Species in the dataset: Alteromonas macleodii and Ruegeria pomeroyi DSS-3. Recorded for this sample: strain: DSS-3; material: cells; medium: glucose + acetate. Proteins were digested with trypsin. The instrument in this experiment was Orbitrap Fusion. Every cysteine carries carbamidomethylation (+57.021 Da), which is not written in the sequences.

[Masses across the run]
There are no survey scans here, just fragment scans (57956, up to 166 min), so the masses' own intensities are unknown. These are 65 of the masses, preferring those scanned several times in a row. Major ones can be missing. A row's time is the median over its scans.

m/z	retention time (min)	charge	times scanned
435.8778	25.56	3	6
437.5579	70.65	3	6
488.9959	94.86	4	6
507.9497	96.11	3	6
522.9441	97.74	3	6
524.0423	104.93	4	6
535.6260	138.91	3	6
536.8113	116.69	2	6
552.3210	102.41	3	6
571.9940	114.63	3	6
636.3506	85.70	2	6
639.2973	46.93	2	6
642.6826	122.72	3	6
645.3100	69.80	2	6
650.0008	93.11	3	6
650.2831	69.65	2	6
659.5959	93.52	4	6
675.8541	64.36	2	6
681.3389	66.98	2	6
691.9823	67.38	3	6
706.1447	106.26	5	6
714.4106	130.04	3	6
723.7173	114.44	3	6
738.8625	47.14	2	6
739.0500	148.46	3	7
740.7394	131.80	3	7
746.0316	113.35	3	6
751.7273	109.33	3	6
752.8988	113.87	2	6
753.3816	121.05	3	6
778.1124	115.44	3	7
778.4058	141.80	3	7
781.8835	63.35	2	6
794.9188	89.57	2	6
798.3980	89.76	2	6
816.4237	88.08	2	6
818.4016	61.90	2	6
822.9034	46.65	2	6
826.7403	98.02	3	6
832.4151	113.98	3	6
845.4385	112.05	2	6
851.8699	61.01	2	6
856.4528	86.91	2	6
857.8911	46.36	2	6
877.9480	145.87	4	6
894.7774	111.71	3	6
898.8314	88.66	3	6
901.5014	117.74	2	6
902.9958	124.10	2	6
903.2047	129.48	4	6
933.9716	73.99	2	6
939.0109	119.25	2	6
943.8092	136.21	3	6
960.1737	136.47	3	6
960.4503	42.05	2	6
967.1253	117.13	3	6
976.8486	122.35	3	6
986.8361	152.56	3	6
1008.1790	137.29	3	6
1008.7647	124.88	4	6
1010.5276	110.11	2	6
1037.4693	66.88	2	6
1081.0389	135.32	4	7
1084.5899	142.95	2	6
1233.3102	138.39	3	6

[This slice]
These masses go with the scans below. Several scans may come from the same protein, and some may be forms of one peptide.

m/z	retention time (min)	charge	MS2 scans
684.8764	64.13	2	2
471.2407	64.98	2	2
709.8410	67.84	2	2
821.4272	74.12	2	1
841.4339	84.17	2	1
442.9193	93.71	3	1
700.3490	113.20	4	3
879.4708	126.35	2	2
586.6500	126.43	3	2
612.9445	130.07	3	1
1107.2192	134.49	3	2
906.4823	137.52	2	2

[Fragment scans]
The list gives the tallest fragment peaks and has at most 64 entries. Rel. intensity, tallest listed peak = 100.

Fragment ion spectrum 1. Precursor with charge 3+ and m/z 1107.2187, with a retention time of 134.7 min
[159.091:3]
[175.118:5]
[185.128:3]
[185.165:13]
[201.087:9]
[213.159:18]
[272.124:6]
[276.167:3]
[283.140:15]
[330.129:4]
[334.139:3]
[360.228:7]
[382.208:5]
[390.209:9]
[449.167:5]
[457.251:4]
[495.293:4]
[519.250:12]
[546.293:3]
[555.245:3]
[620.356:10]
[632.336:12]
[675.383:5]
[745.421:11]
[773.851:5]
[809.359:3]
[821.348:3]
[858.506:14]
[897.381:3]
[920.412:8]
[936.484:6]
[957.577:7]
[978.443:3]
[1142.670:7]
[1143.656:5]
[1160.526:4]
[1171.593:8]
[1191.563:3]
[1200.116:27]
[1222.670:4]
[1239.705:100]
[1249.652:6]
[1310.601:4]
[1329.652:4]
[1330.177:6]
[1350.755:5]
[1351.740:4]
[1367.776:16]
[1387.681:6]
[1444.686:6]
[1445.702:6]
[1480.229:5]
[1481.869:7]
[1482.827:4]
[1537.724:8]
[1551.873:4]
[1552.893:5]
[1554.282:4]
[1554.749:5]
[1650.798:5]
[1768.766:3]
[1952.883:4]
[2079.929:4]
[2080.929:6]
Matched peaks: none
Peptide call: unknown

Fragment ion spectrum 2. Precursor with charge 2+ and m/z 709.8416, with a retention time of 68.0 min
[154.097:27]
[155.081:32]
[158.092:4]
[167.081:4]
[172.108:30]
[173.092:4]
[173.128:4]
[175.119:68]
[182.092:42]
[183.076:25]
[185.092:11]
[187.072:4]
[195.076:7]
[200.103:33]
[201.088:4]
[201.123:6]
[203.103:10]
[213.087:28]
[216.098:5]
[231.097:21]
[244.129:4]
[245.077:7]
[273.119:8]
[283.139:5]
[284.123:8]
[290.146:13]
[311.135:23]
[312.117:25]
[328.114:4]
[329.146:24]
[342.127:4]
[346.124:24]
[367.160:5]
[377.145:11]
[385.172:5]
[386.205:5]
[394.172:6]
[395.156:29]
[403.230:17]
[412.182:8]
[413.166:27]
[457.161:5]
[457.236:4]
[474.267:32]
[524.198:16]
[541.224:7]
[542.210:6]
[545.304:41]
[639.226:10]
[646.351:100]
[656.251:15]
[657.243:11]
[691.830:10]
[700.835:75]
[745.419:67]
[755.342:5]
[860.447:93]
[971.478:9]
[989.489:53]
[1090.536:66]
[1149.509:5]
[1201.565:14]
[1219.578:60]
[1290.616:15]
Matched peaks: 155.081: internal TA-H2O, 158.092: y1-NH3, 172.108: a2, 173.092: internal TA, 173.128: internal VT-CO, 175.119: y1, 182.092: b2-H2O, 183.076: b2-NH3, 200.103: b2, 201.088: internal AE, 201.123: internal VT, 203.103: internal ET-CO, 213.087: internal ET-H2O, 231.097: internal ET, 244.129: internal TAA, 245.077: internal ED, 273.119: y2-NH3, 290.146: y2, 311.135: b3-H2O, 312.117: b3-NH3, 328.114: internal TED-H2O, 329.146: b3, 346.124: internal TED, 386.205: y3-NH3, 403.230: y3, 412.182: b4-H2O, 413.166: b4-NH3, 457.236: y4-NH3, 474.267: y4, 541.224: b5-H2O, 542.210: b5-NH3, 545.304: y5, 646.351: y6, 656.251: b6-H2O, 700.835: p-H2O^2+, 745.419: y7, 860.447: y8, 971.478: y9-H2O, 989.489: y9, 1090.536: y10, 1201.565: y11-H2O, 1219.578: y11, 1290.616: y12
Peptide call: QAETEDVTAALDR (99%)

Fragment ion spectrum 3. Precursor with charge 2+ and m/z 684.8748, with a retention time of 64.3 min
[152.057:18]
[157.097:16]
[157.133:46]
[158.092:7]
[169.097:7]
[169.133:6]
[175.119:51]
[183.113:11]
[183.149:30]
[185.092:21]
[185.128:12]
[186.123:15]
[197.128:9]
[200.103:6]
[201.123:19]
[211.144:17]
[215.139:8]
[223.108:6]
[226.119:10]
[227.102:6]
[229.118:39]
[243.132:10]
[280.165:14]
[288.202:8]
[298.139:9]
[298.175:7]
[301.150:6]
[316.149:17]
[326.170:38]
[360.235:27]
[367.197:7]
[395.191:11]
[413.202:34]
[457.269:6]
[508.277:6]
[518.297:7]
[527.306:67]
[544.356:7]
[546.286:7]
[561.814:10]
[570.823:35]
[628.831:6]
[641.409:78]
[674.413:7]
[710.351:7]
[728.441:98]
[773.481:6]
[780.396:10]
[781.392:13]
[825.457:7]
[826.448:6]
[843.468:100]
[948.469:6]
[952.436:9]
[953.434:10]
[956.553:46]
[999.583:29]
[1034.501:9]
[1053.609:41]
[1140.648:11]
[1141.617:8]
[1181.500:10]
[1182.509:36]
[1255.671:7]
Matched peaks: 157.097: internal SP-CO, 157.133: internal AI-CO, 158.092: y1-NH3, 169.097: internal PA, 175.119: y1, 183.149: internal PL-CO, 185.092: internal SP, 185.128: internal AI, 186.123: internal GK, 201.123: a2, 211.144: internal PL, 229.118: b2, 280.165: internal SPL-H2O, 298.139: b3-H2O, 298.175: internal SPL, 316.149: b3, 326.170: internal PLD, 360.235: y3, 395.191: b4-H2O, 413.202: b4, 508.277: b5-H2O, 518.297: y10-H2O^2+, 527.306: y10^2+, 544.356: y5, 561.814: y11-H2O^2+, 570.823: y11^2+, 641.409: y6, 728.441: y7, 825.457: y8-H2O, 826.448: y8-NH3, 843.468: y8, 956.553: y9, 1053.609: y10, 1255.671: y12
Peptide call: LDSPLDSPAIGKR (99%)

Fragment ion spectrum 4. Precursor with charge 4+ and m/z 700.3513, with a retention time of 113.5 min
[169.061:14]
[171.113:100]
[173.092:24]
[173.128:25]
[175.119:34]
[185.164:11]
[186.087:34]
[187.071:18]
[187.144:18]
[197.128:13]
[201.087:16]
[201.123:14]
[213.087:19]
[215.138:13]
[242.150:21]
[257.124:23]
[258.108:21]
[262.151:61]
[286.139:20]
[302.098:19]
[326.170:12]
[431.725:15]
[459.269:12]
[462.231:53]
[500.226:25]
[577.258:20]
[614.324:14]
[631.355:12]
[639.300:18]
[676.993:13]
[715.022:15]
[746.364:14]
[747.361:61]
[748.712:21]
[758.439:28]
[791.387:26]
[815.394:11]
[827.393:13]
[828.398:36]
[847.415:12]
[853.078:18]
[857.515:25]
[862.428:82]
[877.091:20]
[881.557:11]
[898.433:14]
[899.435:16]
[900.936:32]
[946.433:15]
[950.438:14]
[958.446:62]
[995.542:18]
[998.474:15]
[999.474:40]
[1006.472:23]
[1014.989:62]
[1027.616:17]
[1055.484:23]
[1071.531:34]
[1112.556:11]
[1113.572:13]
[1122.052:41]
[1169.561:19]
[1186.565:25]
Matched peaks: 171.113: b2, 173.092: internal AE-CO, 175.119: y1, 186.087: internal GQ, 187.071: internal DA, 187.144: internal TL-CO, 197.128: internal TL-H2O, 201.087: internal AE, 215.138: internal TL, 242.150: b3, 257.124: internal AGQ, 258.108: internal QE, 262.151: y2, 286.139: internal DGI, 462.231: y4, 500.226: y9^2+, 577.258: y5, 639.300: y17^3+, 676.993: y18^3+, 747.361: y7, 791.387: y21^3+, 827.393: y15^2+, 853.078: y23^3+, 900.936: y16^2+, 958.446: y17^2+, 1006.472: y18-NH3^2+, 1014.989: y18^2+, 1071.531: y19^2+, 1122.052: y20^2+, 1186.565: y21^2+
Peptide call: VAAGQETLIDFLREQGAHDGIDAESR (99%)

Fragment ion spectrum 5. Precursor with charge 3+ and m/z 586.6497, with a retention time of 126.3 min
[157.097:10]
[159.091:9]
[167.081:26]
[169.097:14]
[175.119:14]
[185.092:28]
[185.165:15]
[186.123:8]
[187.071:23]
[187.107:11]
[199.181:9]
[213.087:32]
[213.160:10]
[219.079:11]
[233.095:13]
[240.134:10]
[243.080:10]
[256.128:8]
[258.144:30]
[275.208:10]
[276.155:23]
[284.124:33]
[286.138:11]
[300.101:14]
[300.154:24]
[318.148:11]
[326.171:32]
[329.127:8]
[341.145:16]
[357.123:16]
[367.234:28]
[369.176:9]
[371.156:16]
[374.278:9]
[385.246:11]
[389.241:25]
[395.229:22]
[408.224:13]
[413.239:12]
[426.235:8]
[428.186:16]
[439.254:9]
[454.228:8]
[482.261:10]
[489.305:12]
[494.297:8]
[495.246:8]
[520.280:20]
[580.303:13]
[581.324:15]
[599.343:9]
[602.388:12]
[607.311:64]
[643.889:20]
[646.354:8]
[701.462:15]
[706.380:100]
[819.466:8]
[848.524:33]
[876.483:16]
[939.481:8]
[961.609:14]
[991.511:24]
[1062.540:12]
Matched peaks: 157.097: internal SP-CO, 167.081: internal SP-H2O, 169.097: internal PA, 185.092: internal SP, 185.165: internal IV-CO, 187.071: b2, 187.107: internal VS, 213.160: internal IV, 219.079: internal SM, 256.128: internal SPA, 258.144: y2-H2O, 276.155: y2, 284.124: internal PAD, 286.138: internal DGI, 300.154: b3, 318.148: internal VSM, 341.145: internal PADG, 371.156: internal SPAD, 385.246: a4, 389.241: y3, 395.229: b4-H2O, 413.239: b4, 454.228: internal PADGI, 494.297: b5-H2O, 520.280: y4, 580.303: y11^2+, 581.324: b6-H2O, 599.343: b6, 607.311: y5, 706.380: y6, 819.466: y7, 876.483: y8, 939.481: b10, 991.511: y9, 1062.540: y10
Peptide call: EGLIVSPADGIVSMIEK (99%)
Probably co-isolated: EMGGVPDLLFVIDVKK (3+, m/z 587.33): 275.208: y2, 374.278: y3, 489.305: y4, 602.388: y5, 848.524: y7, 961.609: y8

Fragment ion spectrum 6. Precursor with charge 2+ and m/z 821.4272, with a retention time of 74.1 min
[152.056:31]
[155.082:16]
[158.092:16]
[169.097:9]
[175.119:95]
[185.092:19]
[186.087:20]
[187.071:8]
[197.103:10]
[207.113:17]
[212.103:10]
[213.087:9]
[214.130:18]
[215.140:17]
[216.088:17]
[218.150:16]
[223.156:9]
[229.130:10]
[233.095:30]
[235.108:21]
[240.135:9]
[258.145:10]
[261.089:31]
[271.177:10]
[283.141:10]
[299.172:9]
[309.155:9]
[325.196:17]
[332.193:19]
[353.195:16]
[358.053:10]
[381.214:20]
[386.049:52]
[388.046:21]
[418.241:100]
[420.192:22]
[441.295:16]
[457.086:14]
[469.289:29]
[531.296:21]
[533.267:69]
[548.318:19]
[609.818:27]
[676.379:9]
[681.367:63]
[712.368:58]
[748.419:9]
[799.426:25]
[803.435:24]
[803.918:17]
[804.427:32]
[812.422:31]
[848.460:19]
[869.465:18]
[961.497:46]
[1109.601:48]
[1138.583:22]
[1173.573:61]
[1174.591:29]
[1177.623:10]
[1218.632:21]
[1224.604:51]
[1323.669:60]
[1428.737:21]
Matched peaks: 158.092: y1-NH3, 175.119: y1, 185.092: internal PD-CO, 187.071: internal DA, 197.103: b2-NH3, 213.087: internal PD, 214.130: b2, 229.130: y2-NH3, 353.195: b4-NH3, 418.241: y4, 441.295: a5, 469.289: b5, 533.267: y5, 681.367: b7, 812.422: p-H2O^2+, 961.497: y9, 1109.601: b11, 1173.573: y11, 1428.737: y14
Peptide call: GRGVVPDTVLDDATAR (90%)

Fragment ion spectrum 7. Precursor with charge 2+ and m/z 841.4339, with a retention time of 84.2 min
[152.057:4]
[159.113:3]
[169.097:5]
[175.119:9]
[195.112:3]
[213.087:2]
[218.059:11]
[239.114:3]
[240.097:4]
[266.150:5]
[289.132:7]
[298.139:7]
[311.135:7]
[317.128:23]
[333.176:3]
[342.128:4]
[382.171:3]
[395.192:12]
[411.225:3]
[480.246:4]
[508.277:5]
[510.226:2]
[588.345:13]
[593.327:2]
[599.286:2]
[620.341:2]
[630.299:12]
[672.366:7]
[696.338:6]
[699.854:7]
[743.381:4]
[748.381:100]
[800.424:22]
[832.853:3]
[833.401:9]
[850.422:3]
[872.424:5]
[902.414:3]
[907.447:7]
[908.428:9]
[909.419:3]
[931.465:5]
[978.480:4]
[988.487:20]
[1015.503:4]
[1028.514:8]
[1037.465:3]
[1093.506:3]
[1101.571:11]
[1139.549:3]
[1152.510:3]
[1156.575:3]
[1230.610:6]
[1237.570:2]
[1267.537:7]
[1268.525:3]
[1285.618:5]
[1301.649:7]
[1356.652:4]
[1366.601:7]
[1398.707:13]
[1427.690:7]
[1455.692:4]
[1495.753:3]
Matched peaks: 159.113: a2, 169.097: b2-H2O, 175.119: y1, 195.112: internal PP, 213.087: internal PD, 266.150: b3-H2O, 298.139: internal PAE, 395.192: internal PPAE, 411.225: internal PAEL, 508.277: internal PPAEL, 588.345: y5, 599.286: internal PAELGM, 699.854: y13^2+, 748.381: y14^2+, 800.424: y7, 931.465: y8, 988.487: y9, 1101.571: y10, 1230.610: y11, 1301.649: y12, 1398.707: y13, 1495.753: y14
Peptide call: SVPPAELGMPDQALTR (99%)
Probably co-isolated: QQAAEQGVELPGWDR (2+, m/z 842.40): 630.299: y5, 743.381: y6, 872.424: y7, 1028.514: y9, 1156.575: y10, 1285.618: y11, 1356.652: y12, 1427.690: y13

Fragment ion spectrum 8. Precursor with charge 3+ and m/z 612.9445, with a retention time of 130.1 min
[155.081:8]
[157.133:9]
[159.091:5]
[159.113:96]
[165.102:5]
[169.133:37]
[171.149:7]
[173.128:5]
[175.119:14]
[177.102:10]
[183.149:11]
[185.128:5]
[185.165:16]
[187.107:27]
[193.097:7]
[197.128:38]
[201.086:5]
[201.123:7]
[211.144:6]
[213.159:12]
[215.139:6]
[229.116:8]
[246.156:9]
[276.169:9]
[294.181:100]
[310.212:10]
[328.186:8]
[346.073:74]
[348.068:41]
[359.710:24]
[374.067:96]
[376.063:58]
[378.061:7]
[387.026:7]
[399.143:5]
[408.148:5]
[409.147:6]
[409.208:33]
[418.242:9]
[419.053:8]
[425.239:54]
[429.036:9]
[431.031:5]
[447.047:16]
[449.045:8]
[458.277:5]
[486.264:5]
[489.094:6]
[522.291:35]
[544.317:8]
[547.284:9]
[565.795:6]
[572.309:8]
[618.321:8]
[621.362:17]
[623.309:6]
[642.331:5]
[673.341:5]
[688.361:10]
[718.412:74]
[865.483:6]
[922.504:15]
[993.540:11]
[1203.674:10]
Matched peaks: none
Peptide call: unknown

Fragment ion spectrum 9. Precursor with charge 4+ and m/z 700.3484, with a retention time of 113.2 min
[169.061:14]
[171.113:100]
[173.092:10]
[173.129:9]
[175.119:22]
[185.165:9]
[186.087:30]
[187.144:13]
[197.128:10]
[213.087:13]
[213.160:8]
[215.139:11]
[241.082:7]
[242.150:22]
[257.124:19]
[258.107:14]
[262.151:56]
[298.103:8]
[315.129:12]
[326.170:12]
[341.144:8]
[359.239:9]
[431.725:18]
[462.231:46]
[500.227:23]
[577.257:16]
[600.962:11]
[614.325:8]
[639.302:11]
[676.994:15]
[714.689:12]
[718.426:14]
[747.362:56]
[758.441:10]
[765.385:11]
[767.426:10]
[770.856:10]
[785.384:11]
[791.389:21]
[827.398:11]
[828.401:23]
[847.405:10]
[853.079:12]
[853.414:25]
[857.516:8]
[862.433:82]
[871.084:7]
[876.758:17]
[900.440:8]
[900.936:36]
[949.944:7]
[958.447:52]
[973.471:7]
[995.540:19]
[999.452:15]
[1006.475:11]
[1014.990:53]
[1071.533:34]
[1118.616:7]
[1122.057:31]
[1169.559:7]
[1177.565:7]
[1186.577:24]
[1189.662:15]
Same precursor as scan 4 and at about the same time. The peaks in common include scan 4's y17^3+, y18^2+, y18^3+, y19^2+, y20^2+, y21^2+, y21^3+ and y23^3+.
Matched peaks: 171.113: b2, 175.119: y1, 186.087: internal GQ, 187.144: internal TL-CO, 197.128: internal TL-H2O, 215.139: internal TL, 242.150: b3, 257.124: internal AGQ, 258.107: internal QE, 262.151: y2, 315.129: internal GQE, 462.231: y4, 500.227: y9^2+, 577.257: y5, 600.962: y16^3+, 639.302: y17^3+, 676.994: y18^3+, 714.689: y19^3+, 747.362: y7, 770.856: y14^2+, 791.389: y21^3+, 827.398: y15^2+, 853.079: y23^3+, 853.414: y23^3+ M+1, 876.758: y24^3+, 900.440: y25^3+, 900.936: y16^2+, 958.447: y17^2+, 999.452: y9, 1006.475: y18-NH3^2+, 1014.990: y18^2+, 1071.533: y19^2+, 1122.057: y20^2+, 1177.565: y21-H2O^2+, 1186.577: y21^2+
Peptide call: VAAGQETLIDFLREQGAHDGIDAESR (99%)

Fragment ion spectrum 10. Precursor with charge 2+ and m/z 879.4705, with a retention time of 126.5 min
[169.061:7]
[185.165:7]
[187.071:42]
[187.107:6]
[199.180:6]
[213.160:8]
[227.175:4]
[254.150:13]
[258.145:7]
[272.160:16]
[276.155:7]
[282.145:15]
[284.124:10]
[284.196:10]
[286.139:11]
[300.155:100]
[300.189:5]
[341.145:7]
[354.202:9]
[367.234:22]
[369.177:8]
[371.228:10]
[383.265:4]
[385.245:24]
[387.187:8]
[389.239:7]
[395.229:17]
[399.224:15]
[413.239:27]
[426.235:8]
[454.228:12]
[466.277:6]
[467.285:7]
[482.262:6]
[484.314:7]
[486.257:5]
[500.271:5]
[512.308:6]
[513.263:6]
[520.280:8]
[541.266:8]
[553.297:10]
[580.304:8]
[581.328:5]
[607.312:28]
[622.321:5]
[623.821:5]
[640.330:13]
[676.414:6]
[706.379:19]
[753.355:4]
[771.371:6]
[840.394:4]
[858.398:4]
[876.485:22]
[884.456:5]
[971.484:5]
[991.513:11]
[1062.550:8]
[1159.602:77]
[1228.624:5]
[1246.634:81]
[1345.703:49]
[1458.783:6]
The same neutral mass as scan 5, in a different charge state and at about the same time. The peaks in common include scan 5's y3, y4, y5, y6, y8, y9, y10 and y11^2+.
Matched peaks: 169.061: b2-H2O, 185.165: internal IV-CO, 187.071: b2, 187.107: internal VS, 199.180: internal LI-CO, 213.160: internal IV, 227.175: internal LI, 258.145: y2-H2O, 272.160: a3, 276.155: y2, 282.145: b3-H2O, 284.124: internal PAD, 284.196: internal GLI, 286.139: internal DGI, 300.155: b3, 341.145: internal PADG, 371.228: y3-H2O, 383.265: internal GLIV, 385.245: a4, 389.239: y3, 395.229: b4-H2O, 413.239: b4, 454.228: internal PADGI, 484.314: a5, 512.308: b5, 520.280: y4, 553.297: internal PADGIV, 580.304: y11^2+, 581.328: b6-H2O, 607.312: y5, 623.821: y12^2+, 706.379: y6, 876.485: y8, 991.513: y9, 1062.550: y10, 1159.602: y11, 1228.624: y12-H2O, 1246.634: y12, 1345.703: y13, 1458.783: y14
Peptide call: EGLIVSPADGIVSMIEK (99%)

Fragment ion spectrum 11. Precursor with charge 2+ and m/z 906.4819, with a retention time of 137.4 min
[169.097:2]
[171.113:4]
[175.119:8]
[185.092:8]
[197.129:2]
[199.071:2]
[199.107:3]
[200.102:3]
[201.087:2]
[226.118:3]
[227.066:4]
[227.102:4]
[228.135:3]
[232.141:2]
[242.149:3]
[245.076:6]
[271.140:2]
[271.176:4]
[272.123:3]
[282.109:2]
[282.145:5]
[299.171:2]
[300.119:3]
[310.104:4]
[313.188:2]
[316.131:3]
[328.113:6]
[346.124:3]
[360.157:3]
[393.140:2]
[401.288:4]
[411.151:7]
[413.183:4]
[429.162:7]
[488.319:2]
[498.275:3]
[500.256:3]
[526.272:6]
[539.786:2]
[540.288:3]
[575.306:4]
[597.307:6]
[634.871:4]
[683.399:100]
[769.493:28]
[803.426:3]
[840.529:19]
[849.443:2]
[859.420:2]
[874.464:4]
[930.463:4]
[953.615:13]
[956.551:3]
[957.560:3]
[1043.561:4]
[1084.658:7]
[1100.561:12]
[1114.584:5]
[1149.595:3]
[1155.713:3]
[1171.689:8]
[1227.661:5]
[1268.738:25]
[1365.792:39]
Matched peaks: 169.097: internal AP, 171.113: internal TP-CO, 175.119: y1, 185.092: internal PS, 199.107: internal TP, 227.066: b2-H2O, 245.076: b2, 271.176: y2-NH3, 282.145: internal PPS, 316.131: internal PSM, 328.113: b3-H2O, 346.124: b3, 401.288: y3, 413.183: internal PPSM, 429.162: b4-H2O, 488.319: y4, 500.256: internal PSMLA, 526.272: internal PPSML, 597.307: internal PPSMLA, 634.871: y12^2+, 683.399: y13^2+, 769.493: y7, 840.529: y8, 953.615: y9, 1084.658: y10, 1171.689: y11, 1268.738: y12, 1365.792: y13
Peptide call: EDTTPPSMLAPLASLLR (99%)

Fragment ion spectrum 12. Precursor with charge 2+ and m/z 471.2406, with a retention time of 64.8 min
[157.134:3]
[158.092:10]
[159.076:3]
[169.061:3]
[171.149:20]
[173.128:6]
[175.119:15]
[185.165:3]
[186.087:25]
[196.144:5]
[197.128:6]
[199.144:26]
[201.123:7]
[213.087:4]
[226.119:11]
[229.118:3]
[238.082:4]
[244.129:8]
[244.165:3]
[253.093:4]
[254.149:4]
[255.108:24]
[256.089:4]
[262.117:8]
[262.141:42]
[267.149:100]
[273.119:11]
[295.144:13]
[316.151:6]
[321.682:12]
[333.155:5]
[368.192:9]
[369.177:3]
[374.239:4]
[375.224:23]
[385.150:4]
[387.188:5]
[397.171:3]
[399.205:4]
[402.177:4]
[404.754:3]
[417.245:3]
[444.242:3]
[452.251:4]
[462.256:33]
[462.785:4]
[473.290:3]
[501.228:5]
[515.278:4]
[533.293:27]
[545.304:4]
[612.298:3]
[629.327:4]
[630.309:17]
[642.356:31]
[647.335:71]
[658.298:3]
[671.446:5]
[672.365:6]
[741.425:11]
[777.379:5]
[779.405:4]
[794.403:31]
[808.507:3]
Matched peaks: 158.092: internal NA-CO, 159.076: internal AS, 173.128: internal SL-CO, 186.087: internal NA, 201.123: internal SL, 229.118: internal LD, 244.129: y2-H2O, 255.108: internal NAS-H2O, 262.117: internal FN, 262.141: y2, 267.149: y5^2+, 273.119: internal NAS, 295.144: b2, 316.151: internal SLD, 333.155: internal FNA, 375.224: y3, 387.188: internal ASLD, 444.242: y4-H2O, 462.256: y4, 515.278: y5-H2O, 533.293: y5, 629.327: y6-H2O, 630.309: y6-NH3, 647.335: y6, 777.379: y7-NH3, 794.403: y7
Peptide call: FFNASLDK (99%)

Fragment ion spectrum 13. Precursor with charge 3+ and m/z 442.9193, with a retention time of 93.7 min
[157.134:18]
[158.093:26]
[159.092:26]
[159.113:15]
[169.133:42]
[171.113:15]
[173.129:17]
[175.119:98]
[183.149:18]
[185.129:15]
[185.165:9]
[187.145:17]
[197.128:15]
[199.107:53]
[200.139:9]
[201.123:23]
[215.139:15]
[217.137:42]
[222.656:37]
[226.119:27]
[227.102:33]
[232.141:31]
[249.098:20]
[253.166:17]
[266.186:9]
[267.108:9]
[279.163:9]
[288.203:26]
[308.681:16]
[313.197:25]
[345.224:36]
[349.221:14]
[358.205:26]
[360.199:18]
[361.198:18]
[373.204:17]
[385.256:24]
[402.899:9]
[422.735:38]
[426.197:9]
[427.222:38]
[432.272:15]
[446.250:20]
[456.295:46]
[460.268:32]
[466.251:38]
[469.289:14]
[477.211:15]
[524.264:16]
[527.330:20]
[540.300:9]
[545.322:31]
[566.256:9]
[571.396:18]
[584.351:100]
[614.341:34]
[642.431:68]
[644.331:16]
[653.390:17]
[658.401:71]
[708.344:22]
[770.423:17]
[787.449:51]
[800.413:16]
Matched peaks: 159.092: immonium W, 279.163: b5^2+, 313.197: b3, 361.198: internal GRF, 385.256: y3, 427.222: b8-H2O^2+, 432.272: a4, 456.295: y4, 460.268: b4, 527.330: y5, 540.300: b5-NH3, 584.351: y6, 614.341: y11^2+, 770.423: y7, 800.413: b7
Peptide call: VGRFPWGAALRP (99%)

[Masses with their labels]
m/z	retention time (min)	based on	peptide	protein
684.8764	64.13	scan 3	LDSPLDSPAIGKR	Glutamine amidotransferase, class I (Q5LTW1)
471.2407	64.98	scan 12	FFNASLDK	psd
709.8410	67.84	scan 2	QAETEDVTAALDR	MotA/TolQ/ExbB proton channel family protein (Q5LNN1)
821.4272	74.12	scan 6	GRGVVPDTVLDDATAR	Glutamine amidotransferase, class I (Q5LTW1)
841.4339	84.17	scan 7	SVPPAELGMPDQALTR	psd
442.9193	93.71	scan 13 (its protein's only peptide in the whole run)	VGRFPWGAALRP	YNCE-like beta-propeller domain-containing protein (Q5LTA1) (rests on one peptide)
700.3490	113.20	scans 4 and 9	VAAGQETLIDFLREQGAHDGIDAESR	MotA/TolQ/ExbB proton channel family protein (Q5LNN1)
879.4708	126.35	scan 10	EGLIVSPADGIVSMIEK	psd
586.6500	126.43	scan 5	EGLIVSPADGIVSMIEK	psd
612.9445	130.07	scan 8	no label	-
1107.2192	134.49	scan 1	no label	-
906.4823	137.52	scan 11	EDTTPPSMLAPLASLLR	MotA/TolQ/ExbB proton channel family protein (Q5LNN1)

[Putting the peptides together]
- Scans 2, 4, 9 and 11: 3 peptides of MotA/TolQ/ExbB proton channel family protein (SPO3172, Q5LNN1). These scans cover residues 89-105 and 301-339 of its 393 residues.
- Scans 3 and 6: 2 peptides of Glutamine amidotransferase, class I (SPO1301, Q5LTW1). These scans cover residues 188-216 of its 226 residues.
- Scans 5, 7, 10 and 12: 3 peptides of Phosphatidylserine decarboxylase proenzyme (psd, Q5LKT7). These scans cover residues 62-94 and 125-132 of its 219 residues.